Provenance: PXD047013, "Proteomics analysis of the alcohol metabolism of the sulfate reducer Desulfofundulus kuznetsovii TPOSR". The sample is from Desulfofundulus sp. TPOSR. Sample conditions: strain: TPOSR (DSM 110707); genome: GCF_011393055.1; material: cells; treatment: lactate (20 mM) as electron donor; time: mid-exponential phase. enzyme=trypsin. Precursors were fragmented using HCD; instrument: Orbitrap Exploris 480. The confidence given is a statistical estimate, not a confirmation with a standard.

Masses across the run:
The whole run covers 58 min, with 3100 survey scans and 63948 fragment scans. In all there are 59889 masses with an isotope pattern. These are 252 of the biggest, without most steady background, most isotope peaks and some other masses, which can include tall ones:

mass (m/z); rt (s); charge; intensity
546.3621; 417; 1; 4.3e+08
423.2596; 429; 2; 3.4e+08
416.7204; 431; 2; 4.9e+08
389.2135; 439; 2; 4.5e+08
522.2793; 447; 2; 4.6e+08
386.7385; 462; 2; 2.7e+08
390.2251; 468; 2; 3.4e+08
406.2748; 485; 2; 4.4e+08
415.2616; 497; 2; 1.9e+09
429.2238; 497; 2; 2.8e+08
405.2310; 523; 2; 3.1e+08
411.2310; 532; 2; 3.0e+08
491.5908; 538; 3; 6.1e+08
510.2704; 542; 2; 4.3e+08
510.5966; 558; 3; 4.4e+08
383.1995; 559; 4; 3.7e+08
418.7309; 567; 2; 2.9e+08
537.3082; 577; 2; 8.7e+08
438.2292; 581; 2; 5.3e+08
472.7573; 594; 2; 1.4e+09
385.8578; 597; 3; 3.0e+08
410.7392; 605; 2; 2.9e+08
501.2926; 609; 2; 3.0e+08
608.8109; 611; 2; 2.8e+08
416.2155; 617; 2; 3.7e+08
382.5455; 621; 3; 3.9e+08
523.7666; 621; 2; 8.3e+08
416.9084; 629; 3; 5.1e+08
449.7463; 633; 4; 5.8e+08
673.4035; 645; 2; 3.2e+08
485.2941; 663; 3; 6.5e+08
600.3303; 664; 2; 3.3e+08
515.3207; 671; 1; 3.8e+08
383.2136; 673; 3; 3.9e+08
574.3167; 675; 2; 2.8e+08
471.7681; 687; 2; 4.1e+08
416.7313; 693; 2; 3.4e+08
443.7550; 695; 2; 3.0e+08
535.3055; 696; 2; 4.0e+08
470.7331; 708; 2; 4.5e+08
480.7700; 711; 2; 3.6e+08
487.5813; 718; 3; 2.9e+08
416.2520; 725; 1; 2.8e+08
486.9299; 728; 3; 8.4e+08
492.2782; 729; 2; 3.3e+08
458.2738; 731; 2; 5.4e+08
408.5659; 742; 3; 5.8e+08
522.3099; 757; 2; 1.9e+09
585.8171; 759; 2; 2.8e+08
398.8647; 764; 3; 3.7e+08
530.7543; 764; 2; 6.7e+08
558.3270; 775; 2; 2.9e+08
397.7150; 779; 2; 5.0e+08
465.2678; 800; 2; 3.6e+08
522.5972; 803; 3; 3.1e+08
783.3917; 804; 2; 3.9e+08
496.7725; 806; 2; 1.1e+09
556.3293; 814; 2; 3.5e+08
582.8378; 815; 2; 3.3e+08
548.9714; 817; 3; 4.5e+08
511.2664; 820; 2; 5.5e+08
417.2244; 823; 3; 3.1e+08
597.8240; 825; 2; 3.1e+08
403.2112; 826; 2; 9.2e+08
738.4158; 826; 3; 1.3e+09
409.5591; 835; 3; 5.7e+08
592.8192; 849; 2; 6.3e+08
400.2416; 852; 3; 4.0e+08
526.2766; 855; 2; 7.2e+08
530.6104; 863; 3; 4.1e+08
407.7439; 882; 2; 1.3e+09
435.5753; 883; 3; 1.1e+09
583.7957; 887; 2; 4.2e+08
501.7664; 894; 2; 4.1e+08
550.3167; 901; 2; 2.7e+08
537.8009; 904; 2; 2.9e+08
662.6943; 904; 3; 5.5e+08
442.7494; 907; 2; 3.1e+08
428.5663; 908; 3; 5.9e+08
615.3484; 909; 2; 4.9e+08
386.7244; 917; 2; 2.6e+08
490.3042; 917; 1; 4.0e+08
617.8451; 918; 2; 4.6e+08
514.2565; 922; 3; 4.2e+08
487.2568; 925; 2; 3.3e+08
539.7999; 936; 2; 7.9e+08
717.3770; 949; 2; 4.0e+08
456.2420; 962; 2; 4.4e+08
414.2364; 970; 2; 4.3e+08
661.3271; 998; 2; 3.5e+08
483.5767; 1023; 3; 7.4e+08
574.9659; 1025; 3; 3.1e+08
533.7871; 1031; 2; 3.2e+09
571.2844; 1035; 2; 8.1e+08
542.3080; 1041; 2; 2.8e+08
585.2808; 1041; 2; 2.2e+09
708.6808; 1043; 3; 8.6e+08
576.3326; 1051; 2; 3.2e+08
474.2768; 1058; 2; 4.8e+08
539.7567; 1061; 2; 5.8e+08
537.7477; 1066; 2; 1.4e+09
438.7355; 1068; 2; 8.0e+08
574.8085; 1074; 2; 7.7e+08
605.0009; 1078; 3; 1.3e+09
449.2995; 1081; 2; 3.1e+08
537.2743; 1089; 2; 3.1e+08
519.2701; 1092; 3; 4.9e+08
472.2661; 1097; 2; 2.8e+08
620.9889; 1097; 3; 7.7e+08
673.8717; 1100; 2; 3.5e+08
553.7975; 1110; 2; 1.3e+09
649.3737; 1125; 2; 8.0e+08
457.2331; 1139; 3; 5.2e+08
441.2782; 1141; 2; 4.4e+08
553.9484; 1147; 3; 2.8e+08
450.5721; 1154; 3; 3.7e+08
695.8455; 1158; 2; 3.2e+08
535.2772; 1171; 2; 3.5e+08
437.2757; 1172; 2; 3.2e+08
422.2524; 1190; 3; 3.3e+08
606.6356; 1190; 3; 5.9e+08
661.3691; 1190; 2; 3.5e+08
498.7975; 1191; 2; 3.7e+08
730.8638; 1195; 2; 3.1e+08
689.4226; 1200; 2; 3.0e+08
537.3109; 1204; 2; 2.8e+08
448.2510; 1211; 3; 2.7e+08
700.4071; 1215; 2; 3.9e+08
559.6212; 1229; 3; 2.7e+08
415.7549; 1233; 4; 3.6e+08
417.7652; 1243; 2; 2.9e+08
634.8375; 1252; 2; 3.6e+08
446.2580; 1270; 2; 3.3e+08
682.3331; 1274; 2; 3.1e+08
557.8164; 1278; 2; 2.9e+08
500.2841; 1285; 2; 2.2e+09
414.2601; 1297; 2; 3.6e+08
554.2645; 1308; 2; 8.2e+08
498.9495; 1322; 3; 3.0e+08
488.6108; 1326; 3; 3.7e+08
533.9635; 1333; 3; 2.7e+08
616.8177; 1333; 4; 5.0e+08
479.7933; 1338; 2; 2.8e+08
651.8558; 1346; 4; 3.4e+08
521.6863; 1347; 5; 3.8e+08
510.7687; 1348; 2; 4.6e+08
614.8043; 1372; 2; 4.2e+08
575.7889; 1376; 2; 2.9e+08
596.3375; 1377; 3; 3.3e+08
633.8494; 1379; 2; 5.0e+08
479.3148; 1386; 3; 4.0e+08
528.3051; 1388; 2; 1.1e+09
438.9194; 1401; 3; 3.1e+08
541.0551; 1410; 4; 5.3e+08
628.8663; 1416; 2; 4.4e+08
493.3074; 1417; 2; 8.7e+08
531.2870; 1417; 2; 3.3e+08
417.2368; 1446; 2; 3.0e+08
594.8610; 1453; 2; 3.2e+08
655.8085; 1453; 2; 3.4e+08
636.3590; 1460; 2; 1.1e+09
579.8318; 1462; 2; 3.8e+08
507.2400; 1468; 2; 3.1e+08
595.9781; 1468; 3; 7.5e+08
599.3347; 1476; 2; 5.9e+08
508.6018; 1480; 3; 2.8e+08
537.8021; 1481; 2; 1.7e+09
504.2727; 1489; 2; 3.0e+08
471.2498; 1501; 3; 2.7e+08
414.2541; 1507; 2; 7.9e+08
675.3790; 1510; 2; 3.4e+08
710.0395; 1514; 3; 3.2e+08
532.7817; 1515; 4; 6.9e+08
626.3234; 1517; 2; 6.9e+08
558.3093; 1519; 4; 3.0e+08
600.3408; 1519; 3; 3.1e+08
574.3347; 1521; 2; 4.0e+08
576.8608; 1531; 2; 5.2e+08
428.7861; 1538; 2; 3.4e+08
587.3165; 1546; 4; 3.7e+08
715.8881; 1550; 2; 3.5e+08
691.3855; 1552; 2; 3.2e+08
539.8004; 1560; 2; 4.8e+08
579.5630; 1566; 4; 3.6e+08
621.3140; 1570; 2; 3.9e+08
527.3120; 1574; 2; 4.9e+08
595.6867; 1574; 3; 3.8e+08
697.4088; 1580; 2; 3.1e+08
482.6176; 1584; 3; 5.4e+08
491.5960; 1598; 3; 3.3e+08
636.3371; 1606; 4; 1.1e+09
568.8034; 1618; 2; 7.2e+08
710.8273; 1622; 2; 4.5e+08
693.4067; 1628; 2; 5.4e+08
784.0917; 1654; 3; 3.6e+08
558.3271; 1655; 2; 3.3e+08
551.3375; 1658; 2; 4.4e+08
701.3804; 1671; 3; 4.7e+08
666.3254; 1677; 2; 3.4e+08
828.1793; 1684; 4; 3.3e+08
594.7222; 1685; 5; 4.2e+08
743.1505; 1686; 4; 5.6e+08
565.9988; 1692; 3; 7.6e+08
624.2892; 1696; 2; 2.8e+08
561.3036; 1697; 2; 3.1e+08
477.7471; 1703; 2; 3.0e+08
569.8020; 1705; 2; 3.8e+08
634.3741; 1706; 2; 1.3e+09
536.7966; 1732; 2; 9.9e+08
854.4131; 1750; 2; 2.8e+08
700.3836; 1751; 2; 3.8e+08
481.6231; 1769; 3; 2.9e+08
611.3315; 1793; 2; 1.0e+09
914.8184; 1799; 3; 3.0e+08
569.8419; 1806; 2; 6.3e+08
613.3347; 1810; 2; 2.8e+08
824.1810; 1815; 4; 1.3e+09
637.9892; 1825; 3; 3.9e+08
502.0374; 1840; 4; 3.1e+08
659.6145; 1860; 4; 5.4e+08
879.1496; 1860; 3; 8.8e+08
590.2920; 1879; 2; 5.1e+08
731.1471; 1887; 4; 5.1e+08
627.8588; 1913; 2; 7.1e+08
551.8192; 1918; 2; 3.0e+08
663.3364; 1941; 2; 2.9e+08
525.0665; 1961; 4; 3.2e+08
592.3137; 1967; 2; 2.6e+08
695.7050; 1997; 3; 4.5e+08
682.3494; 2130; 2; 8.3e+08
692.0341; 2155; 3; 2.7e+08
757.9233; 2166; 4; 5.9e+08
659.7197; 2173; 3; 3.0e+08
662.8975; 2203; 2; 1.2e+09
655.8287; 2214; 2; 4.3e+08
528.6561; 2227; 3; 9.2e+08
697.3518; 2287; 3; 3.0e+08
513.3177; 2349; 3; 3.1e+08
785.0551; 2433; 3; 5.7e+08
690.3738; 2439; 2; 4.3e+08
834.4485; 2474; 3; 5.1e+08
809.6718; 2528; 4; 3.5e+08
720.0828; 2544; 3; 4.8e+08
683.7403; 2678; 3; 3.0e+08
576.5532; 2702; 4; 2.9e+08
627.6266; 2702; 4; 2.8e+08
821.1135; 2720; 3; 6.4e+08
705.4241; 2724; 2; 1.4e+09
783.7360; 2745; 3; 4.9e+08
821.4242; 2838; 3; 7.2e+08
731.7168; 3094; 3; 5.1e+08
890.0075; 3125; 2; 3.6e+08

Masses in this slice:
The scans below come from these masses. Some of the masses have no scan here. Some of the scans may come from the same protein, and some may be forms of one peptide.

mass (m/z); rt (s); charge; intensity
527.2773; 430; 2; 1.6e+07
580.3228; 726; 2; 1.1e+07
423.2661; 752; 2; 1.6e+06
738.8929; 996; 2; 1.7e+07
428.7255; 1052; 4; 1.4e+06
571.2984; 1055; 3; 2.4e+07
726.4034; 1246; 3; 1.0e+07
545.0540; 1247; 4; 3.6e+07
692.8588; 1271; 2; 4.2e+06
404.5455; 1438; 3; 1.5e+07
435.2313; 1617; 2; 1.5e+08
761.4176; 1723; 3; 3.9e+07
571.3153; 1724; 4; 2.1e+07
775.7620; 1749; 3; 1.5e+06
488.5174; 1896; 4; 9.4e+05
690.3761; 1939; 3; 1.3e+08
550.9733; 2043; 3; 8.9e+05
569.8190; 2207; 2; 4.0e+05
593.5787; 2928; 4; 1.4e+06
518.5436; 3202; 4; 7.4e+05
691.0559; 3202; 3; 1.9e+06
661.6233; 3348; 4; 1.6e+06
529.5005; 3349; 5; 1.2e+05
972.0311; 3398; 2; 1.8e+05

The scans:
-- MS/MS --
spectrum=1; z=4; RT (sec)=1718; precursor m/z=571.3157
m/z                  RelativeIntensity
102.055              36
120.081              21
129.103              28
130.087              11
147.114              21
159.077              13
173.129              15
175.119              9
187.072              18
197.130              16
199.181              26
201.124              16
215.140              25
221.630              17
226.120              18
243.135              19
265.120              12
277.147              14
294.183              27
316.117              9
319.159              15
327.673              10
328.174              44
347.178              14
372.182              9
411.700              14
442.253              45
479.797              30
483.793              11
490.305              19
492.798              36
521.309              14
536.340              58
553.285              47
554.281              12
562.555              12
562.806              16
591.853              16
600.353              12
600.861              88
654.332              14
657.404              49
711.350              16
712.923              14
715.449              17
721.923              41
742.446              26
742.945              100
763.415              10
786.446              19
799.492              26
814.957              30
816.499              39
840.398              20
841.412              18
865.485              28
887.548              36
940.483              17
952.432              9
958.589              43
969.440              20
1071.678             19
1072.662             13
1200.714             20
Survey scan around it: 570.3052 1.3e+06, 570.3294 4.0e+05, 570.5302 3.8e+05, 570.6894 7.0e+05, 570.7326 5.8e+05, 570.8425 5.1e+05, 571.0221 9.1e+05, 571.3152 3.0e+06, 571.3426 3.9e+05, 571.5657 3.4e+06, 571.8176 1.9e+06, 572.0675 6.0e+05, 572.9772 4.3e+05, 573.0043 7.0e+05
Ion assignments: 600.861 (y11(2+)) | 536.340 (y10(2+)) | 657.404 (y12(2+)) | 553.285 (b5) | 328.174 (b3) | 958.589 (y9) | 721.923 (y13(2+)) | 102.055 (E immonium) | 887.548 (y8) | 814.957 (y15(2+)) | 479.797 (y9(2+)) | 865.485 (y16(2+)) | 129.103 (y1-18) | 294.183 (y2) | 799.492 (y7-17) | 215.140 (EI-28 internal) | 147.114 (y1) | 120.081 (F immonium) | 840.398 (b8) | 1200.714 (y11) | 969.440 (b9) | 1071.678 (y10) | 490.305 (y4) | 786.446 (y14(2+)) | 243.135 (EI internal) | 187.072 (GE internal) | 226.120 (PQ internal) | 711.350 (b7) | 197.130 (y3(2+)) | 591.853 (y11-18(2+)) | 319.159 (b6-17(2+)) | 347.178 (b7-18(2+)) | 411.700 (b8-18(2+)) | 712.923 (y13-18(2+)) | 654.332 (b6) | 277.147 (b5(2+)) | 159.077 (TG internal) | 130.087 (y1-17) | 327.673 (b6(2+)) | 316.117 (GEE internal)
Plausible peptides: {"GRNPQTGEEIEIAAARVPVFK": 0.99}
From: DNA-binding protein HU-beta (SAMN02745219_01013, A0A1M6DV52, Desulfofundulus thermosubterraneus)

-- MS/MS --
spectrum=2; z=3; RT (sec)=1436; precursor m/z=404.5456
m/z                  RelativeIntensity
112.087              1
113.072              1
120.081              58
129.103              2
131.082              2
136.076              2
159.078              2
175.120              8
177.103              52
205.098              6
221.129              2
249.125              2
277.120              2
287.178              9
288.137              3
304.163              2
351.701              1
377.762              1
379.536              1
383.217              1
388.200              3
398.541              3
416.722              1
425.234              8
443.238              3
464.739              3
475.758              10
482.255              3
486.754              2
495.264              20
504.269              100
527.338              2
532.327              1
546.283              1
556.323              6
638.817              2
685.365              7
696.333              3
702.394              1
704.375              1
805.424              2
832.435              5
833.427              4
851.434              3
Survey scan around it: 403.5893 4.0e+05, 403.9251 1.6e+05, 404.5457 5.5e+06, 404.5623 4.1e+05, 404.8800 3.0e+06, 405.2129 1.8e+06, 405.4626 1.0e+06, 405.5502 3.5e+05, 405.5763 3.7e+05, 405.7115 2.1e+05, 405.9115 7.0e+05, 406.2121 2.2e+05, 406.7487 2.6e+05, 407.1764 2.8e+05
Ion assignments: 504.269 (y8(2+)) | 120.081 (F immonium) | 177.103 (a2) | 495.264 (y8-18(2+)) | 475.758 (y7(2+)) | 287.178 (y4(2+)) | 175.120 (y1) | 425.234 (y6(2+)) | 685.365 (y5-17) | 556.323 (y4-17) | 205.098 (b2) | 832.435 (y6-17) | 398.541 (precursor-18(3+)) | 443.238 (y3-17) | 131.082 (GT-28 internal) | 159.078 (GT internal) | 277.120 (FE internal) | 221.129 (TF-28 internal) | 304.163 (y2) | 249.125 (TF internal) | 416.722 (y6-17(2+)) | 351.701 (y5(2+)) | 702.394 (y5) | 112.087 (R-17 immonium)
Plausible peptides: {"GFGTFEIRER": 0.99}
From: DNA-binding protein HU-beta (SAMN02745219_01013, A0A1M6DV52, Desulfofundulus thermosubterraneus)

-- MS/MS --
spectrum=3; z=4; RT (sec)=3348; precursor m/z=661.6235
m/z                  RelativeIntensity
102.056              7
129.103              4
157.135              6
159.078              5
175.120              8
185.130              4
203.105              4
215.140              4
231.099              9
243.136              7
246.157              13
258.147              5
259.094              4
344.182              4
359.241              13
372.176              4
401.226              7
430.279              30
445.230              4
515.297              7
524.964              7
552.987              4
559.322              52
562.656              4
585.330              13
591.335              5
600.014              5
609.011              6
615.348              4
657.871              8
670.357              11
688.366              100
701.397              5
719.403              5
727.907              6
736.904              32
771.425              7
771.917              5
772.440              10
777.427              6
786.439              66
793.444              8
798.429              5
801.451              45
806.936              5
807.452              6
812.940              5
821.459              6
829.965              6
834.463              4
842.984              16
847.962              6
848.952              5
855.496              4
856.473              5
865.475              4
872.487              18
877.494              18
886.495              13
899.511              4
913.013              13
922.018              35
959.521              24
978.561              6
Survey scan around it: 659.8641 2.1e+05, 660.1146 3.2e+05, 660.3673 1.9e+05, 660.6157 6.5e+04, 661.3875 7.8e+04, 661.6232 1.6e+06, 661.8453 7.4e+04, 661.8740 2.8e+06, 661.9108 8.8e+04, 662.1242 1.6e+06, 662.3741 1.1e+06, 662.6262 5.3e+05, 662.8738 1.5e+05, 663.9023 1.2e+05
Ion assignments: 688.366 (y6) | 786.439 (b15(2+)) | 559.322 (y5) | 801.451 (y7) | 922.018 (b18(2+)) | 736.904 (b14(2+)) | 430.279 (y4) | 959.521 (y9) | 877.494 (b17-18(2+)) | 872.487 (y8) | 842.984 (b16(2+)) | 359.241 (y3) | 246.157 (y2) | 886.495 (b17(2+)) | 913.013 (b18-18(2+)) | 670.357 (y6-18) | 231.099 (b2) | 657.871 (b12(2+)) | 175.120 (y1) | 102.056 (E immonium) | 243.136 (EL internal) | 401.226 (y7(2+)) | 727.907 (b14-18(2+)) | 157.135 (AI-28 internal) | 777.427 (b15-18(2+)) | 978.561 (b19(2+)) | 591.335 (b17(3+)) | 159.078 (SA internal) | 258.147 (EK internal) | 203.105 (a2) | 259.094 (EE internal) | 344.182 (b3) | 445.230 (b4) | 185.130 (AI internal) | 834.463 (b16-17(2+)) | 372.176 (IEE internal) | 215.140 (LT internal)
Plausible peptides: {"TELTKKDAEKAVSAVLSAIEEALAR": 0.99}
From: DNA-binding protein HU-beta (SAMN02745219_01013, A0A1M6DV52, Desulfofundulus thermosubterraneus)

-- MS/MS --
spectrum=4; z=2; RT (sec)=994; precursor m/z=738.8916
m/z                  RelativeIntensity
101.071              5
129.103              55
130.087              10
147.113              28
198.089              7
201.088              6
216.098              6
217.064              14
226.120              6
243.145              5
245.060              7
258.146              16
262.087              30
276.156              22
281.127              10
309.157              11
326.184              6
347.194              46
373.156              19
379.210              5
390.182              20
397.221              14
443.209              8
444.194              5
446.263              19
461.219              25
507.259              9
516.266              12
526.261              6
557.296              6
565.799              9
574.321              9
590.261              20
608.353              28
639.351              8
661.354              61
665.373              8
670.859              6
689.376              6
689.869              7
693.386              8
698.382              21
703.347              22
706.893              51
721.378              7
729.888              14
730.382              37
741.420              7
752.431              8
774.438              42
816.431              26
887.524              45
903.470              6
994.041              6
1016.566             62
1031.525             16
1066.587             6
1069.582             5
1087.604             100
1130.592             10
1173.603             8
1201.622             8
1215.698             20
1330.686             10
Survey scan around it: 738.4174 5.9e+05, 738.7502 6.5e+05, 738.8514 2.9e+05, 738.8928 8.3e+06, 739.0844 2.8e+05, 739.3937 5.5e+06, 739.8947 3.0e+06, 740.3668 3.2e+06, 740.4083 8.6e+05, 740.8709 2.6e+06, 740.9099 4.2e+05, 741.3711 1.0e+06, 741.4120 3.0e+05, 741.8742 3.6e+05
Ion assignments: 1087.604 (y10) | 1016.566 (y9) | 661.354 (y6) | 129.103 (y1-18) | 706.893 (precursor-64(2+)) | 347.194 (y3) | 887.524 (y8) | 774.438 (y7) | 730.382 (precursor-17(2+)) | 262.087 (b2) | 608.353 (y11(2+)) | 147.113 (y1) | 816.431 (b7) | 461.219 (b4) | 276.156 (y2) | 703.347 (b6) | 390.182 (b3) | 590.261 (b5) | 1215.698 (y11) | 373.156 (b3-17) | 446.263 (y4) | 258.146 (y2-18) | 1031.525 (b9) | 729.888 (precursor-18(2+)) | 397.221 (b4-64) | 516.266 (b9(2+)) | 130.087 (y1-17) | 1130.592 (b10) | 507.259 (b9-18(2+)) | 565.799 (b10(2+)) | 574.321 (y5) | 752.431 (b7-64) | 665.373 (y12(2+)) | 443.209 (b4-18) | 1201.622 (b11) | 639.351 (b6-64) | 245.060 (b2-17) | 198.089 (b2-64) | 903.470 (b8) | 526.261 (b5-64) | 326.184 (b3-64) | 557.296 (y5-17) | 216.098 (SQ internal) | 201.088 (AE internal) | 1066.587 (b10-64) | 101.071 (Q immonium) | 243.145 (NK internal) | 444.194 (b4-17) | 379.210 (y7-17(2+))
Plausible peptides: {"M[Oxidation]NKAELISQVAEK": 0.99}
From: DNA-binding protein HU-beta (SAMN02745219_01013, A0A1M6DV52, Desulfofundulus thermosubterraneus)

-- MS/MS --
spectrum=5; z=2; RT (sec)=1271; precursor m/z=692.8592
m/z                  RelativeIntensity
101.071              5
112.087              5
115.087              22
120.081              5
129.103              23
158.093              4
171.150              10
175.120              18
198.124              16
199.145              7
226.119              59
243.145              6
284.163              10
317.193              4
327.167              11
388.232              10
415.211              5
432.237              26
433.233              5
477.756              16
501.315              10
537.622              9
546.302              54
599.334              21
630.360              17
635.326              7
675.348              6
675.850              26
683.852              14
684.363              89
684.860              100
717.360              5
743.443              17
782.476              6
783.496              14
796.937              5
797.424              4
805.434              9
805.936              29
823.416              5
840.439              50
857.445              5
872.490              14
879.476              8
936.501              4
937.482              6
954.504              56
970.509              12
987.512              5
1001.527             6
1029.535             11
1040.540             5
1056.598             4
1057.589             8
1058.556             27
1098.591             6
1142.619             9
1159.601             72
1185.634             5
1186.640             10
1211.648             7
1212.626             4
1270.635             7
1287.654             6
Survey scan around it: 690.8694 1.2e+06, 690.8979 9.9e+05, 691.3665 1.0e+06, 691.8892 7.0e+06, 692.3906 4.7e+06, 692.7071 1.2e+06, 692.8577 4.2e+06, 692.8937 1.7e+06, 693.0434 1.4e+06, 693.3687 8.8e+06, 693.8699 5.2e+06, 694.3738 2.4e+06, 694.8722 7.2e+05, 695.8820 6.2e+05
Ion assignments: 1159.601 (y11) | 226.119 (b2) | 1058.556 (y10) | 175.120 (y1) | 743.443 (y7) | 630.360 (y6) | 198.124 (a2) | 683.852 (precursor-18(2+)) | 872.490 (y8) | 327.167 (b3) | 388.232 (y4) | 501.315 (y5) | 1270.635 (y12-17) | 635.326 (y12-18(2+)) | 1287.654 (y12) | 1001.527 (y9) | 112.087 (R-17 immonium) | 101.071 (Q immonium) | 1040.540 (y10-18) | 317.193 (y3) | 158.093 (y1-17)
Plausible peptides: {"PQTGEEIEIAAAR": 0.99}
From: DNA-binding protein HU-beta (SAMN02745219_01013, A0A1M6DV52, Desulfofundulus thermosubterraneus)

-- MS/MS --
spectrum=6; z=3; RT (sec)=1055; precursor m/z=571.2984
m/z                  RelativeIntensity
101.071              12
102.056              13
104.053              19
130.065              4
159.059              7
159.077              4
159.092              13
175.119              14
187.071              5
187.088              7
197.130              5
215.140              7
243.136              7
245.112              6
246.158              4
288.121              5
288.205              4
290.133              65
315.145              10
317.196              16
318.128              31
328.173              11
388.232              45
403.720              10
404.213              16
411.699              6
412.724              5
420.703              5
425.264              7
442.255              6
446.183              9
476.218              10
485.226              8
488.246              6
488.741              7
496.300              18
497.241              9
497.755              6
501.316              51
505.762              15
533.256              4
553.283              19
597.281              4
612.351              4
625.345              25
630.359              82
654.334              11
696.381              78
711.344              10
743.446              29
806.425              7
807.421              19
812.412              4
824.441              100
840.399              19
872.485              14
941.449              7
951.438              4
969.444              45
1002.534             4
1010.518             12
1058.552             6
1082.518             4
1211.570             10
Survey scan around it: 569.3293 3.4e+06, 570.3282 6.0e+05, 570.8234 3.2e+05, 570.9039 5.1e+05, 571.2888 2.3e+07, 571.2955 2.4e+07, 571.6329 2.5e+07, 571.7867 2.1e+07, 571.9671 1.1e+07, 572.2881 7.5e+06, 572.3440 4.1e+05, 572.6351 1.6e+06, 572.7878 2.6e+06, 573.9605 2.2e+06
Against scan 5, this peptide measures about 327.17 Da heavier. Shared peaks include that scan's y1, y3, y4, y5, y6, y7, y8 and y10. Moved by the same mass: that scan's b2 to 553.283 (b5 here), b3 to 654.334 (b6 here).
Ion assignments: 630.359 (y6) | 501.316 (y5) | 969.444 (b9) | 388.232 (y4) | 743.446 (y7) | 553.283 (b5) | 840.399 (b8) | 317.196 (y3) | 175.119 (y1) | 872.485 (y8) | 102.056 (E immonium) | 101.071 (Q immonium) | 328.173 (b3) | 654.334 (b6) | 476.218 (b9-18(2+)) | 1211.570 (b11) | 485.226 (b9(2+)) | 215.140 (EI-28 internal) | 941.449 (a9) | 243.136 (EI internal) | 1058.552 (y10) | 411.699 (b8-18(2+)) | 187.071 (GE internal) | 420.703 (b8(2+)) | 288.121 (TGE internal) | 159.077 (TG internal) | 612.351 (y6-18) | 246.158 (y2) | 597.281 (b11-18(2+)) | 951.438 (b9-18) | 1082.518 (b10) | 533.256 (b10-17(2+))
Plausible peptides: {"GRNPQTGEEIEIAAAR": 0.99}
From: DNA-binding protein HU-beta (SAMN02745219_01013, A0A1M6DV52, Desulfofundulus thermosubterraneus)
Likely also present: MWQAEAHIR, 2+, precursor 571.28. Ions: 288.205 (y2) | 318.128 (b2) | 425.264 (y3) | 496.300 (y4) | 625.345 (y5) | 696.381 (y6) | 824.441 (y7) | 1010.518 (y8)

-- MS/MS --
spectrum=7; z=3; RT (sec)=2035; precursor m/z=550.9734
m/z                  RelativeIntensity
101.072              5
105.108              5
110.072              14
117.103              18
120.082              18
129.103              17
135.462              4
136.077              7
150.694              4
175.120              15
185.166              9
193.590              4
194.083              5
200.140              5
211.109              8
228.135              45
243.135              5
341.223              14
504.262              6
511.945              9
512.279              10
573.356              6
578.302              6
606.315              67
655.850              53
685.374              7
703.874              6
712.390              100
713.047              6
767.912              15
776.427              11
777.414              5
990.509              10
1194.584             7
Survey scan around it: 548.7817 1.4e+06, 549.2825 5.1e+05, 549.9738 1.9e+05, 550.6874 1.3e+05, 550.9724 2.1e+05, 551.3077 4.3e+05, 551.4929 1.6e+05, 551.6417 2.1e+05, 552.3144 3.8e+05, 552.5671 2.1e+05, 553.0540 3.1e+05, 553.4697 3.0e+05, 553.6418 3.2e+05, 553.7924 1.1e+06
Ion assignments: 712.390 (y12(2+)) | 606.315 (y10(2+)) | 655.850 (y11(2+)) | 228.135 (b2) | 120.082 (F immonium) | 767.912 (y13-17(2+)) | 175.120 (y1) | 341.223 (b3) | 776.427 (y13(2+)) | 990.509 (y8-17) | 211.109 (b2-17) | 685.374 (y5-17) | 1194.584 (y10-17) | 703.874 (y12-17(2+)) | 573.356 (y4) | 504.262 (y8(2+)) | 200.140 (a2) | 243.135 (EI internal) | 101.072 (Q immonium)
Plausible peptides: {"VQLVGFGTFEIRER": 0.99}
From: DNA-binding protein HU-beta (SAMN02745219_01013, A0A1M6DV52, Desulfofundulus thermosubterraneus)

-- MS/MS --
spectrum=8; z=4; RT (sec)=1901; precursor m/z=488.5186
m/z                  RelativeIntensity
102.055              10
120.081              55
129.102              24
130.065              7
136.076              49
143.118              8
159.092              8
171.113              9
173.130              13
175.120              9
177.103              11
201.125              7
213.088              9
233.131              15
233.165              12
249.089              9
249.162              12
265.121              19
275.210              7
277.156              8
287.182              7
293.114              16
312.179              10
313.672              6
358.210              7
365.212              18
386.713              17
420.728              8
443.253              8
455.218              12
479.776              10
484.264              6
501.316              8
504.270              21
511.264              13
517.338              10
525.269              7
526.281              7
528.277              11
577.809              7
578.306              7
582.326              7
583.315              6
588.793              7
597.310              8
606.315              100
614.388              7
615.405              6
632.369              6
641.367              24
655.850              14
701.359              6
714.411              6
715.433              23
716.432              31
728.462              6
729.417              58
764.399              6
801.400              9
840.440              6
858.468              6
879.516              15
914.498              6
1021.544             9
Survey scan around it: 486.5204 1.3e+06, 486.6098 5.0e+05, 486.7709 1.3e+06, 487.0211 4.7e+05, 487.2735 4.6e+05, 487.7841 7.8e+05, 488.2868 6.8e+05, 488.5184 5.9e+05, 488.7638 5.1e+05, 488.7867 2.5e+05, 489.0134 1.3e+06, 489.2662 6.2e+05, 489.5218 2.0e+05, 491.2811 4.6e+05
Against scan 7, the neutral mass is about 300.15 Da heavier. Recurring here: scan 7's y1, y8(2+), y10(2+) and y11(2+). Moved by the same mass: scan 7's b2 to 528.277 (b5 here), b3 to 641.367 (b6 here).
Ion assignments: 606.315 (y10(2+)) | 120.081 (F immonium) | 641.367 (b6) | 504.270 (y8(2+)) | 655.850 (y11(2+)) | 528.277 (b5) | 102.055 (E immonium) | 312.179 (b6-18(2+)) | 175.120 (y1) | 597.310 (y10-18(2+)) | 578.306 (y9(2+) isotope) | 577.809 (y9(2+)) | 287.182 (y4(2+)) | 484.264 (precursor-17(4+))
Plausible peptides: {"GDKVQLVGFGTFEIRER": 0.90}
From: DNA-binding protein HU-beta (SAMN02745219_01013, A0A1M6DV52, Desulfofundulus thermosubterraneus)

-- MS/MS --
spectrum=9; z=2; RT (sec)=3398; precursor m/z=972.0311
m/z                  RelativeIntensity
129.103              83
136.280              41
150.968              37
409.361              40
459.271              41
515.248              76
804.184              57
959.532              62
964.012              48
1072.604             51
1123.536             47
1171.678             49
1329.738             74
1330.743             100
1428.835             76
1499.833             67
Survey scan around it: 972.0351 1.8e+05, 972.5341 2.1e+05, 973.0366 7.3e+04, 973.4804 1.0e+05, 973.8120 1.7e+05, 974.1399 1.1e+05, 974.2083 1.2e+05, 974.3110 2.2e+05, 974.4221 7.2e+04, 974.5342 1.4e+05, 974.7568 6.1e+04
Ion assignments: 1330.743 (y13 isotope) | 515.248 (b5) | 1329.738 (y13) | 1499.833 (y15) | 959.532 (y9) | 1072.604 (y10) | 1171.678 (y11)
Plausible peptides: {"DAEKAVSAVLSAIEEALAR": 0.90}
From: DNA-binding protein HU-beta (SAMN02745219_01013, A0A1M6DV52, Desulfofundulus thermosubterraneus)

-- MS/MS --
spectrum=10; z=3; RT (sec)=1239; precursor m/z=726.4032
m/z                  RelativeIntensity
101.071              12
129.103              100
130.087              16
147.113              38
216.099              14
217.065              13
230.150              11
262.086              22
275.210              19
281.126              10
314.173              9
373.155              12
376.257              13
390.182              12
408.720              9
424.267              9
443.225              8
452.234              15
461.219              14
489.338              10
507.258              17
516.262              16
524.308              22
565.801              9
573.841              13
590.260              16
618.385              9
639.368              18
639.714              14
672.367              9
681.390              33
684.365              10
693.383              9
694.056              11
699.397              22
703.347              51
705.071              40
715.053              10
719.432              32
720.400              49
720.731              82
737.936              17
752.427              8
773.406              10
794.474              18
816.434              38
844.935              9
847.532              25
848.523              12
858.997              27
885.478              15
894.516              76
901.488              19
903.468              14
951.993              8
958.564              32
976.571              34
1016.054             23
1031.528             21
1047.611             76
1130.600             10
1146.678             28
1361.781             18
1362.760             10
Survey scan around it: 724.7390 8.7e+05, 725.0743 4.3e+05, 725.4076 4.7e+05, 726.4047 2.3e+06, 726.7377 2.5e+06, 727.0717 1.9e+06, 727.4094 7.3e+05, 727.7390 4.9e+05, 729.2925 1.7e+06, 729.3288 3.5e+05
Relative to scan 4, the neutral mass is about 700.42 Da heavier. Recurring here: that scan's b6, b7, b8, b9, b9(2+), b10, b10(2+) and y1. Shifted by that mass, divided by the ion's charge: that scan's y2 to 976.571 (y8 here), y3 to 1047.611 (y9 here), y4 to 1146.678 (y10 here), y6 to 1361.781 (y12 here), y11(2+) to 958.564 (y17(2+) here).
Ion assignments: 129.103 (y1-18) | 720.731 (precursor-17(3+)) | 1047.611 (y9) | 894.516 (y16(2+)) | 703.347 (b6) | 720.400 (precursor-18(3+)) | 705.071 (precursor-64(3+)) | 816.434 (b7) | 147.113 (y1) | 976.571 (y8) | 681.390 (y12(2+)) | 958.564 (y17(2+)) | 719.432 (y6) | 1146.678 (y10) | 858.997 (y15(2+)) | 847.532 (y7) | 1016.054 (b18(2+)) | 262.086 (b2) | 524.308 (y9(2+)) | 1031.528 (b9) | 901.488 (b16(2+)) | 275.210 (y2) | 794.474 (y14(2+)) | 1361.781 (y12) | 507.258 (b9-18(2+)) | 737.936 (y13(2+)) | 590.260 (b5) | 516.262 (b9(2+)) | 130.087 (y1-17) | 452.234 (b8(2+)) | 903.468 (b8) | 461.219 (b4) | 216.099 (SQ internal) | 573.841 (y10(2+)) | 376.257 (y3) | 101.071 (Q immonium) | 390.182 (b3) | 373.155 (b3-17) | 230.150 (KT internal) | 1130.600 (b10) | 489.338 (y4) | 408.720 (b7(2+)) | 314.173 (AEL internal) | 618.385 (y5) | 565.801 (b10(2+)) | 844.935 (b15(2+)) | 424.267 (y7(2+)) | 951.993 (b17(2+)) | 443.225 (b8-18(2+))
Plausible peptides: {"M[Oxidation]NKAELISQVAEKTELTKK": 0.99}
From: DNA-binding protein HU-beta (SAMN02745219_01013, A0A1M6DV52, Desulfofundulus thermosubterraneus)

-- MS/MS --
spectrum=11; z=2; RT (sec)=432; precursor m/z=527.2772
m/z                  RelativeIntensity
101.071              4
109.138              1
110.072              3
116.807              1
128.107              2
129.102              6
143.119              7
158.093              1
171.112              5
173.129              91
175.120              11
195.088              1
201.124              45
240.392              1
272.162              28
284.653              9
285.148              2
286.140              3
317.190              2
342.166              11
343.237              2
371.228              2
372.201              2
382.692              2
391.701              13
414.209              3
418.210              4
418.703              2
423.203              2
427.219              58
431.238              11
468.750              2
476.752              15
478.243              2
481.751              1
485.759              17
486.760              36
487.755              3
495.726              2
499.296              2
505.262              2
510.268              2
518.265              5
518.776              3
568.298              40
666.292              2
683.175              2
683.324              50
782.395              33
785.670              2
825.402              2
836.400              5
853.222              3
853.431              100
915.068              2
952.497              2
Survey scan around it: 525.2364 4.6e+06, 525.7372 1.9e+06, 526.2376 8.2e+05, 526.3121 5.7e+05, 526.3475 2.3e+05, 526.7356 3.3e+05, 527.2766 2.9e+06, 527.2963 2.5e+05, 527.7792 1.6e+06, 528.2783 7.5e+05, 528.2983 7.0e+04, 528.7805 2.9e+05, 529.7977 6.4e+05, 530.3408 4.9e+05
Ion assignments: 853.431 (y8) | 173.129 (a2) | 427.219 (y8(2+)) | 683.324 (y6) | 201.124 (b2) | 568.298 (y5) | 782.395 (y7) | 272.162 (b3) | 476.752 (y9(2+)) | 391.701 (y7(2+)) | 342.166 (y6(2+)) | 431.238 (y4) | 175.120 (y1) | 284.653 (y5(2+)) | 143.119 (VA-28 internal) | 836.400 (y8-17) | 171.112 (VA internal) | 418.210 (y8-18(2+)) | 414.209 (y4-17) | 110.072 (H immonium) | 286.140 (AVD internal) | 952.497 (y9) | 418.703 (y8-17(2+)) | 382.692 (y7-18(2+)) | 666.292 (y6-17) | 343.237 (a4) | 371.228 (b4) | 423.203 (AVDH internal) | 158.093 (y1-17)
Plausible peptides: {"TVAVDHNAAR": 0.99}
From: Branched-chain amino acid ABC transporter permease (GFC01_16455, A0A6N7IXC4, Desulfofundulus thermobenzoicus)

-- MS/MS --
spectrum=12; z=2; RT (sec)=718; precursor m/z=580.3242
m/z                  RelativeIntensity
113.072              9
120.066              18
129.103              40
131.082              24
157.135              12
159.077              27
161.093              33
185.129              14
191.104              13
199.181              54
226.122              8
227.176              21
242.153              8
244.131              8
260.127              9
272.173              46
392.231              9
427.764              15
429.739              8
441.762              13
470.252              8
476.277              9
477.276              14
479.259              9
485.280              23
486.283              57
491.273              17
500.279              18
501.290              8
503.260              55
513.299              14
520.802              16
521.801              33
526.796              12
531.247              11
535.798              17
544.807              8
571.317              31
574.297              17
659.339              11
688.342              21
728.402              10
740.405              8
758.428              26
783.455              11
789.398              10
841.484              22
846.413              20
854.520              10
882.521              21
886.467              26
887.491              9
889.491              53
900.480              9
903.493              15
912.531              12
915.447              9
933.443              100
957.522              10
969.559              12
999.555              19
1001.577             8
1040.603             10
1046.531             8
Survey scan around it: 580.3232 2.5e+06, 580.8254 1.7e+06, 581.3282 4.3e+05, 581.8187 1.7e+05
Ion assignments: 571.317 (precursor-18(2+)) | 886.467 (y9-17) | 485.280 (b10(2+)) | 882.521 (b9) | 120.066 (y1) | 535.798 (y11-18(2+)) | 520.802 (b11(2+)) | 903.493 (y9) | 441.762 (b9(2+)) | 191.104 (y2) | 969.559 (b10) | 783.455 (b8) | 1040.603 (b11) | 260.127 (y3-18) | 476.277 (b10-18(2+)) | 392.231 (b8(2+)) | 544.807 (y11(2+))
Plausible peptides: {"AGKALRDAVSAT": 0.55}
From: DNA-binding protein HU-beta (SAMN02745219_01013, A0A1M6DV52, Desulfofundulus thermosubterraneus), if the peptide is right

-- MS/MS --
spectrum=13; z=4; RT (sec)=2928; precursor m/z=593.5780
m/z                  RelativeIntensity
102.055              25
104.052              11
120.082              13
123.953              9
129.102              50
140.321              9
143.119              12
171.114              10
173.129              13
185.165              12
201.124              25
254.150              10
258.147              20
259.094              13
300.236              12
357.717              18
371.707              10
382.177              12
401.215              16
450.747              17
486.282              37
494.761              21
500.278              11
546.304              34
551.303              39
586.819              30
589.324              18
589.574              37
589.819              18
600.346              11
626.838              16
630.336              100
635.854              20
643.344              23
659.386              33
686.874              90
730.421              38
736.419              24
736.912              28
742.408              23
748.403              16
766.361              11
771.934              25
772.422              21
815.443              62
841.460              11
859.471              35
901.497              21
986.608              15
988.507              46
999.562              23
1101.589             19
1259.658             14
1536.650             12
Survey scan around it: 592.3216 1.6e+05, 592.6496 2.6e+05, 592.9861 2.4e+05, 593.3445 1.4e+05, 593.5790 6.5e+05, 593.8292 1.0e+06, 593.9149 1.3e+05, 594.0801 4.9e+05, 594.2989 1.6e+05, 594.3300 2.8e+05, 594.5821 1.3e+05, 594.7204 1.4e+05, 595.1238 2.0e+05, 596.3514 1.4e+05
Ion assignments: 630.336 (y12(2+)) | 686.874 (y13(2+)) | 815.443 (y16(2+)) | 129.102 (y1-18) | 988.507 (y9) | 551.303 (y10(2+)) | 730.421 (y7) | 589.574 (precursor-17(4+) isotope) | 859.471 (y8) | 546.304 (y5) | 659.386 (y6) | 586.819 (y11(2+)) | 771.934 (y15(2+)) | 102.055 (E immonium) | 201.124 (LS internal) | 736.419 (y14(2+)) | 742.408 (b7) | 643.344 (b6) | 999.562 (b10) | 494.761 (y9(2+)) | 635.854 (b13(2+)) | 258.147 (EK internal) | 1101.589 (y10) | 589.819 (precursor-17(4+) 2nd isotope) | 589.324 (precursor-17(4+)) | 450.747 (b9(2+)) | 748.403 (y22(3+)) | 626.838 (b13-18(2+)) | 1259.658 (y12) | 259.094 (EE internal) | 173.129 (LS-28 internal) | 143.119 (AV-28 internal) | 841.460 (y8-18) | 600.346 (b12(2+)) | 500.278 (b10(2+)) | 371.707 (b7(2+)) | 171.114 (AV internal)
Plausible peptides: {"KDAEKAVSAVLSAIEEALARGDK": 0.99}
From: DNA-binding protein HU-beta (SAMN02745219_01013, A0A1M6DV52, Desulfofundulus thermosubterraneus)

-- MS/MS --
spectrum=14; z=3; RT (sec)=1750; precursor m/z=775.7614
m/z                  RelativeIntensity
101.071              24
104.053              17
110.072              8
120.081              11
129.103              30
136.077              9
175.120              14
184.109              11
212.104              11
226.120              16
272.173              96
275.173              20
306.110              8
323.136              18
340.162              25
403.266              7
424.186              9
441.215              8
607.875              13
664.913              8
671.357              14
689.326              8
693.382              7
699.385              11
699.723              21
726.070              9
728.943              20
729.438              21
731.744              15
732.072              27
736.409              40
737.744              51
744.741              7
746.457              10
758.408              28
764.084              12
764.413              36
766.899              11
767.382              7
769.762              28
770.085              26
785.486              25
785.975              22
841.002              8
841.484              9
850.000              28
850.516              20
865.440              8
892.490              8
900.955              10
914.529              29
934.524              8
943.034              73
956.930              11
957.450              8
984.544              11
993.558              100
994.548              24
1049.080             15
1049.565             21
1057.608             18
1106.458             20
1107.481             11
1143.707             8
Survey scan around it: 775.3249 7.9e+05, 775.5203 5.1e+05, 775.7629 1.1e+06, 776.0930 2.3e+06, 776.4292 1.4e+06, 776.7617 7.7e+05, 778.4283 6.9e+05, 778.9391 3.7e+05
Ion assignments: 993.558 (y19(2+)) | 943.034 (y18(2+)) | 737.744 (y21(3+)) | 129.103 (y1-18) | 914.529 (y17(2+)) | 769.762 (precursor-18(3+)) | 850.000 (y16(2+)) | 770.085 (precursor-17(3+)) | 785.486 (y15(2+)) | 340.162 (b3) | 101.071 (Q immonium) | 729.438 (y7-17) | 275.173 (y3) | 728.943 (y14(2+)) | 323.136 (b3-17) | 1057.608 (y20(2+)) | 226.120 (PQ internal) | 1049.080 (y20-17(2+)) | 607.875 (y12(2+)) | 120.081 (F immonium) | 984.544 (y19-18(2+)) | 212.104 (b2) | 184.109 (a2) | 746.457 (y7) | 424.186 (b4-17) | 841.484 (y16-17(2+)) | 441.215 (b4) | 934.524 (y18-17(2+)) | 1143.707 (y11) | 841.002 (y16-18(2+)) | 403.266 (y4)
Plausible peptides: {"NPQTGEEIEIAAARVPVFKAGK": 0.99}
From: DNA-binding protein HU-beta (SAMN02745219_01013, A0A1M6DV52, Desulfofundulus thermosubterraneus)

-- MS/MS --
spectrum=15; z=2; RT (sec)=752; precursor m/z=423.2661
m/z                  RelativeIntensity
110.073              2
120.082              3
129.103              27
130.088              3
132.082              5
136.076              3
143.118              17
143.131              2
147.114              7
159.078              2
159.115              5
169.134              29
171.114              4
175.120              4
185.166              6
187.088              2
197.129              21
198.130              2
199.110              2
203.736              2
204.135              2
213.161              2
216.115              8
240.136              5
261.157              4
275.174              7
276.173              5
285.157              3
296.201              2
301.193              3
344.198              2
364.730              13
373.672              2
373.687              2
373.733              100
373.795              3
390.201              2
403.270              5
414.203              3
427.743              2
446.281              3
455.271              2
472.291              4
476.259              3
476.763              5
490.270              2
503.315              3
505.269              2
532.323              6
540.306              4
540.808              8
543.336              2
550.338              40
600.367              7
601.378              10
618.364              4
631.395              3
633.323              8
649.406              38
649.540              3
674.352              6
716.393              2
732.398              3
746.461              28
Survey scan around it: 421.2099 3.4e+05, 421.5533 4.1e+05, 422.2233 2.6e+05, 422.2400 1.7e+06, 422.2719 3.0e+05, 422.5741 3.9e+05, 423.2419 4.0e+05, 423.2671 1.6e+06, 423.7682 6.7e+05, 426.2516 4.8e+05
Relative to scan 14, this peptide measures about 1479.74 Da lighter. Recurring here: scan 14's y3, y4 and y7.
Ion assignments: 373.733 (y7(2+)) | 550.338 (y5) | 649.406 (y6) | 169.134 (a2) | 746.461 (y7) | 129.103 (y1-18) | 197.129 (b2) | 147.114 (y1) | 275.174 (y3) | 276.173 (FK internal) | 403.270 (y4) | 472.291 (PVFK internal) | 130.088 (y1-17) | 120.082 (F immonium) | 446.281 (VFKA internal) | 543.336 (PVFKA internal) | 204.135 (y2) | 296.201 (b3) | 344.198 (PVF internal)
Plausible peptides: {"VPVFKAGK": 0.99}
From: DNA-binding protein HU-beta (SAMN02745219_01013, A0A1M6DV52, Desulfofundulus thermosubterraneus)

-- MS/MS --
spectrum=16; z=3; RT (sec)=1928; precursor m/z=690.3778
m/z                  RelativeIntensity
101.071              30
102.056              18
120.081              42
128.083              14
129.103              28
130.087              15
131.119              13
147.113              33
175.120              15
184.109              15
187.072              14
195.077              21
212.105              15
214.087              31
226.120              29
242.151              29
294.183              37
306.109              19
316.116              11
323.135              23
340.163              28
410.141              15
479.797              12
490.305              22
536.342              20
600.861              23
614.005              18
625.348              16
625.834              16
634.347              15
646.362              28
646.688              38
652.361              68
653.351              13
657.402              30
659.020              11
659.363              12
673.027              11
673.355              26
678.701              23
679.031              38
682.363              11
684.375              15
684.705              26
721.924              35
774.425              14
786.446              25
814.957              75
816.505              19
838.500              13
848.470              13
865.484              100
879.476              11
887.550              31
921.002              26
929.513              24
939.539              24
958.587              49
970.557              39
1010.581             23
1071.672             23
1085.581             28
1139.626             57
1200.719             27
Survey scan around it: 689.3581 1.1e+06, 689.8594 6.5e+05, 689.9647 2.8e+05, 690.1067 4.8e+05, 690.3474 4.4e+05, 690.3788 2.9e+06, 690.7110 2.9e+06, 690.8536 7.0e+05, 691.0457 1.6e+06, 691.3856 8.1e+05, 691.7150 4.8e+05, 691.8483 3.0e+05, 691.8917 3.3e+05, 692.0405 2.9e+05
Relative to scan 1, this peptide measures about 213.12 Da lighter. Shared peaks include that scan's y10(2+), y11, y11(2+), y12(2+), y13(2+), y14(2+), y15(2+) and y16(2+). Moved by the same mass: that scan's b5 to 340.163 (b3 here).
Ion assignments: 865.484 (y16(2+)) | 814.957 (y15(2+)) | 652.361 (y18(3+)) | 958.587 (y9) | 120.081 (F immonium) | 294.183 (y2) | 721.924 (y13(2+)) | 147.113 (y1) | 887.550 (y8) | 101.071 (Q immonium) | 657.402 (y12(2+)) | 226.120 (PQ internal) | 129.103 (y1-18) | 340.163 (b3) | 1200.719 (y11) | 684.705 (precursor-17(3+)) | 921.002 (y17-17(2+)) | 786.446 (y14(2+)) | 929.513 (y17(2+)) | 600.861 (y11(2+)) | 1071.672 (y10) | 323.135 (b3-17) | 490.305 (y4) | 195.077 (b2-17) | 536.342 (y10(2+)) | 816.505 (y7) | 102.056 (E immonium) | 684.375 (precursor-18(3+)) | 212.105 (b2) | 130.087 (y1-17) | 184.109 (a2) | 187.072 (GE internal) | 479.797 (y9(2+)) | 316.116 (GEE internal)
Plausible peptides: {"NPQTGEEIEIAAARVPVFK": 0.99}
From: DNA-binding protein HU-beta (SAMN02745219_01013, A0A1M6DV52, Desulfofundulus thermosubterraneus)

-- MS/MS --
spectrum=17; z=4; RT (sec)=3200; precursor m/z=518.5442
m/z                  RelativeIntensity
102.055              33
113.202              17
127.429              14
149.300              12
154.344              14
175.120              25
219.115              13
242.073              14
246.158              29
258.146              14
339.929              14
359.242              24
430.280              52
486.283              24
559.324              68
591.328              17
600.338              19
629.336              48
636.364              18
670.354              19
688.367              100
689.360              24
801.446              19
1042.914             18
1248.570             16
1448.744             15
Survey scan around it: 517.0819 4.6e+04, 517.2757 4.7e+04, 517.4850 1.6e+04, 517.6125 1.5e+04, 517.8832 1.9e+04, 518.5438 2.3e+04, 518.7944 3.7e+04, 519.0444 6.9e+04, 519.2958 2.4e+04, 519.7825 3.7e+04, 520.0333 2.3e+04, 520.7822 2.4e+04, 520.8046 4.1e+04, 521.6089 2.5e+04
Relative to scan 13, this peptide measures about 300.14 Da lighter. The peaks in common include scan 13's b12(2+). Moved by the same mass: scan 13's y6 to 359.242 (y3 here), y7 to 430.280 (y4 here), y8 to 559.324 (y5 here), y9 to 688.367 (y6 here), y10 to 801.446 (y7 here).
Ion assignments: 688.367 (y6) | 559.324 (y5) | 430.280 (y4) | 102.055 (E immonium) | 246.158 (y2) | 175.120 (y1) | 359.242 (y3) | 600.338 (b12(2+)) | 801.446 (y7) | 670.354 (y6-18) | 591.328 (b12-18(2+)) | 258.146 (EK internal)
Plausible peptides: {"KDAEKAVSAVLSAIEEALAR": 0.90}
From: DNA-binding protein HU-beta (SAMN02745219_01013, A0A1M6DV52, Desulfofundulus thermosubterraneus)

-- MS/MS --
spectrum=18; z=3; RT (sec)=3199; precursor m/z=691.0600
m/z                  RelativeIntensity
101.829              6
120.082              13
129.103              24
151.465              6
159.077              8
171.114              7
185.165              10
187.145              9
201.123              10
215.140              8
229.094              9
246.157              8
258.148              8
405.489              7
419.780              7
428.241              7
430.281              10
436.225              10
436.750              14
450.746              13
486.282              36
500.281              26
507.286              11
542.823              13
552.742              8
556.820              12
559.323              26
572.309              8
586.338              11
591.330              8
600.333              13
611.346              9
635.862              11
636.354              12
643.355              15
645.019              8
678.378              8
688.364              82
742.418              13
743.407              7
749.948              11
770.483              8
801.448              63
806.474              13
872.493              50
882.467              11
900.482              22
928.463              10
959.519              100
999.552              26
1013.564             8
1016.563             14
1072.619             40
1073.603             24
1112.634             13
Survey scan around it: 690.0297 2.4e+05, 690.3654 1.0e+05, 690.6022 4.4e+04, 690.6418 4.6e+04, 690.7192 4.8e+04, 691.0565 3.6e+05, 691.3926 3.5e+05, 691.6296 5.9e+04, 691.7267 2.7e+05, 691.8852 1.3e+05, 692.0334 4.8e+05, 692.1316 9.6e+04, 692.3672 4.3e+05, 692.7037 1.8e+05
Same neutral mass as scan 17, at another charge and at about the same time. Recurring here: that scan's b12(2+), y2, y4, y5, y6 and y7.
Ion assignments: 959.519 (y9) | 688.364 (y6) | 801.448 (y7) | 872.493 (y8) | 1072.619 (y10) | 559.323 (y5) | 500.281 (b10(2+)) | 999.552 (b10) | 900.482 (b9) | 643.355 (b6) | 436.750 (y8(2+)) | 450.746 (b9(2+)) | 600.333 (b12(2+)) | 742.418 (b7) | 1112.634 (b11) | 556.820 (b11(2+)) | 882.467 (b9-18) | 635.862 (b13(2+)) | 586.338 (y11(2+)) | 430.281 (y4) | 201.123 (LS internal) | 591.330 (b12-18(2+)) | 572.309 (b5) | 246.157 (y2) | 159.077 (SA internal) | 258.148 (EK internal) | 428.241 (y8-17(2+)) | 171.114 (AV internal)
Plausible peptides: {"KDAEKAVSAVLSAIEEALAR": 0.90}
From: DNA-binding protein HU-beta (SAMN02745219_01013, A0A1M6DV52, Desulfofundulus thermosubterraneus)

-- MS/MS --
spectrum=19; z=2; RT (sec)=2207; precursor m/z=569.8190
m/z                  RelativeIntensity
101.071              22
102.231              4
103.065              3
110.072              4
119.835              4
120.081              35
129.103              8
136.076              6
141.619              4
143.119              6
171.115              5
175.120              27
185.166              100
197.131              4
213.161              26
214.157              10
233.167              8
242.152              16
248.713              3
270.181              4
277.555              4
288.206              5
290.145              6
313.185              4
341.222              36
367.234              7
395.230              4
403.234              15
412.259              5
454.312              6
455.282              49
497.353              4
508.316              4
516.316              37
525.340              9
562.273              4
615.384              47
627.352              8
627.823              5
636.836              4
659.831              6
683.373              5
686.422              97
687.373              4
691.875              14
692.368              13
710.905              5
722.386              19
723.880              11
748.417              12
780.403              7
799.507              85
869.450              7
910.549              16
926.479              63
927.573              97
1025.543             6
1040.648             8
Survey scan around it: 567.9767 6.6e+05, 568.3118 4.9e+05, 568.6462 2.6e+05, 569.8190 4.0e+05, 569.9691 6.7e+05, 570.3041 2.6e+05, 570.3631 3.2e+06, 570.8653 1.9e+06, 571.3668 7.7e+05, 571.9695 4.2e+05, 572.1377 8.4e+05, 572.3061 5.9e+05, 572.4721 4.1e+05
Ion assignments: 185.166 (a2) | 926.479 (y8) | 120.081 (F immonium) | 175.120 (y1) | 213.161 (b2) | 722.386 (b7) | 869.450 (y7) | 1025.543 (y9) | 288.206 (y2) | 270.181 (b3)
Plausible peptides: {"LVGFGTFEIR": 0.99}
From: DNA-binding protein HU-beta (SAMN02745219_01013, A0A1M6DV52, Desulfofundulus thermosubterraneus)

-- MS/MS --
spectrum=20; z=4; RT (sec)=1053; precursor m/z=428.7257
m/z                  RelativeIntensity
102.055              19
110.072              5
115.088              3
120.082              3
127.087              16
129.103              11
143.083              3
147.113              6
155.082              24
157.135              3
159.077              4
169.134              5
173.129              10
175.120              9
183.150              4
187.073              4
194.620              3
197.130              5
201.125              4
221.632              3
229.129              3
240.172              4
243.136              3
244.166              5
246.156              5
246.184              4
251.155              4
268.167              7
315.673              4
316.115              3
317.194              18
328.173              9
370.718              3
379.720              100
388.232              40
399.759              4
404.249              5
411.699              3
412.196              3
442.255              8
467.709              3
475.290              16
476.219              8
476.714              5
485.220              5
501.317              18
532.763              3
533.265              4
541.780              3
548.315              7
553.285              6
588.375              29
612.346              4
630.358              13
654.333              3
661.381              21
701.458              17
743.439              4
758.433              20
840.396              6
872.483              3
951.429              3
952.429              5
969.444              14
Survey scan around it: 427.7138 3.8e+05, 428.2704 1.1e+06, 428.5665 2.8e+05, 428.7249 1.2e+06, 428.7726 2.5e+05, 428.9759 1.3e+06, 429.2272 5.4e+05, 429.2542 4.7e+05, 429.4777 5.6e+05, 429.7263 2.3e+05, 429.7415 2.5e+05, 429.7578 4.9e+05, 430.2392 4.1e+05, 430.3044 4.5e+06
Same neutral mass as scan 6, in a different charge state and at about the same time. Recurring here: scan 6's y1, y2, y3, y4, y5, y6, y7 and y8.
Ion assignments: 388.232 (y4) | 102.055 (E immonium) | 501.317 (y5) | 317.194 (y3) | 969.444 (b9) | 630.358 (y6) | 175.120 (y1) | 328.173 (b3) | 476.219 (b9-18(2+)) | 840.396 (b8) | 553.285 (b5) | 476.714 (b9-17(2+)) | 246.156 (y2) | 485.220 (b9(2+)) | 952.429 (b9-17) | 612.346 (y6-18) | 743.439 (y7) | 411.699 (b8-18(2+)) | 229.129 (y2-17) | 412.196 (b8-17(2+)) | 194.620 (y4(2+)) | 654.333 (b6) | 951.429 (b9-18) | 532.763 (b10-18(2+)) | 316.115 (GEE internal) | 872.483 (y8)
Plausible peptides: {"GRNPQTGEEIEIAAAR": 0.99}
From: DNA-binding protein HU-beta (SAMN02745219_01013, A0A1M6DV52, Desulfofundulus thermosubterraneus)
Likely also present: GPILASAVK, 2+, precursor 428.27. Ions: 147.113 (y1) | 155.082 (b2) | 246.184 (y2) | 268.167 (b3) | 404.249 (y4) | 475.290 (y5) | 588.375 (y6) | 701.458 (y7)

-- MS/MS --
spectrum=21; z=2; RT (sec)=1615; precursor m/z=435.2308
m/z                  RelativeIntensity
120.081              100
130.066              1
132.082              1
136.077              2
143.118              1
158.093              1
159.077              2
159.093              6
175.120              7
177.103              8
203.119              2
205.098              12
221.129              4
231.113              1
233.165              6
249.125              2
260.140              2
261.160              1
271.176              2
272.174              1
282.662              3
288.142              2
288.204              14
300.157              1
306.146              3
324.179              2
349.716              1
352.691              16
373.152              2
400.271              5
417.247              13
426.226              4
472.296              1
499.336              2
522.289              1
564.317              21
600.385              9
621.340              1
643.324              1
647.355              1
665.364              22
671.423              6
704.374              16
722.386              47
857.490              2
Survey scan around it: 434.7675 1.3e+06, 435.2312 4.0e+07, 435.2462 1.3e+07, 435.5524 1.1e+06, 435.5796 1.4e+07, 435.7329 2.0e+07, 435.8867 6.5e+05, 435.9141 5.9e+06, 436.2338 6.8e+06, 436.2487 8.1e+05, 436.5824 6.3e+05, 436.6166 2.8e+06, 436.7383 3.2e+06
Ion assignments: 120.081 (F immonium) | 722.386 (y6) | 665.364 (y5) | 564.317 (y4) | 704.374 (y6-18) | 352.691 (y6-18(2+)) | 288.204 (y2) | 417.247 (y3) | 205.098 (b2) | 177.103 (a2) | 175.120 (y1) | 426.226 (precursor-18(2+)) | 221.129 (TF-28 internal) | 282.662 (y4(2+)) | 306.146 (b3) | 159.077 (GT internal) | 271.176 (y2-17) | 249.125 (TF internal) | 324.179 (y5-18(2+)) | 158.093 (y1-17) | 231.113 (TF-18 internal) | 647.355 (y5-18)
Plausible peptides: {"FGTFEIR": 0.99}
From: DNA-binding protein HU-beta (SAMN02745219_01013, A0A1M6DV52, Desulfofundulus thermosubterraneus)

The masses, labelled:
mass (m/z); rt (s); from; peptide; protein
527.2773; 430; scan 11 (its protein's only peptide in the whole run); TVAVDHNAAR; Branched-chain amino acid ABC transporter permease (A0A6N7IXC4) (rests on one peptide)
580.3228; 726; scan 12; AGKALRDAVSAT (uncertain); DNA-binding protein HU-beta (A0A1M6DV52), if the peptide is right
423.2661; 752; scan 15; VPVFKAGK; DNA-binding protein HU-beta (A0A1M6DV52)
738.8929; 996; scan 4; M[Oxidation]NKAELISQVAEK; DNA-binding protein HU-beta (A0A1M6DV52)
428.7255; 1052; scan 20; GRNPQTGEEIEIAAAR; DNA-binding protein HU-beta (A0A1M6DV52)
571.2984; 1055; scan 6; GRNPQTGEEIEIAAAR; DNA-binding protein HU-beta (A0A1M6DV52)
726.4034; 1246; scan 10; M[Oxidation]NKAELISQVAEKTELTKK; DNA-binding protein HU-beta (A0A1M6DV52)
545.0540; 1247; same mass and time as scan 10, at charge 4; M[Oxidation]NKAELISQVAEKTELTKK; DNA-binding protein HU-beta (A0A1M6DV52)
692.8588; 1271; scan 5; PQTGEEIEIAAAR; DNA-binding protein HU-beta (A0A1M6DV52)
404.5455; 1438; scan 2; GFGTFEIRER; DNA-binding protein HU-beta (A0A1M6DV52)
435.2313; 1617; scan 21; FGTFEIR; DNA-binding protein HU-beta (A0A1M6DV52)
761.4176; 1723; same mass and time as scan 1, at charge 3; GRNPQTGEEIEIAAARVPVFK; DNA-binding protein HU-beta (A0A1M6DV52)
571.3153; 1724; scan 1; GRNPQTGEEIEIAAARVPVFK; DNA-binding protein HU-beta (A0A1M6DV52)
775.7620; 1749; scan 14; NPQTGEEIEIAAARVPVFKAGK; DNA-binding protein HU-beta (A0A1M6DV52)
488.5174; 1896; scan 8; GDKVQLVGFGTFEIRER; DNA-binding protein HU-beta (A0A1M6DV52)
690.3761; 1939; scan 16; NPQTGEEIEIAAARVPVFK; DNA-binding protein HU-beta (A0A1M6DV52)
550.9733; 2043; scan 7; VQLVGFGTFEIRER; DNA-binding protein HU-beta (A0A1M6DV52)
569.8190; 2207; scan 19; LVGFGTFEIR; DNA-binding protein HU-beta (A0A1M6DV52)
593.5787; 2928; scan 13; KDAEKAVSAVLSAIEEALARGDK; DNA-binding protein HU-beta (A0A1M6DV52)
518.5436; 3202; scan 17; KDAEKAVSAVLSAIEEALAR; DNA-binding protein HU-beta (A0A1M6DV52)
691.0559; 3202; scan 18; KDAEKAVSAVLSAIEEALAR; DNA-binding protein HU-beta (A0A1M6DV52)
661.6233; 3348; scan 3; TELTKKDAEKAVSAVLSAIEEALAR; DNA-binding protein HU-beta (A0A1M6DV52)
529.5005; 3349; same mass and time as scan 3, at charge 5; TELTKKDAEKAVSAVLSAIEEALAR; DNA-binding protein HU-beta (A0A1M6DV52)
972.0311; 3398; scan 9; DAEKAVSAVLSAIEEALAR; DNA-binding protein HU-beta (A0A1M6DV52)

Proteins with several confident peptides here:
- Scans 1, 2, 3, 4, 5, 6, 7, 8, 9, 10, 13, 14, 15, 16, 17, 18, 19, 20 and 21: 17 peptides of DNA-binding protein HU-beta (SAMN02745219_01013, A0A1M6DV52, Desulfofundulus thermosubterraneus). These scans cover residues 1-55 and 60-83 of its 92 residues. Scan 12 may belong here too.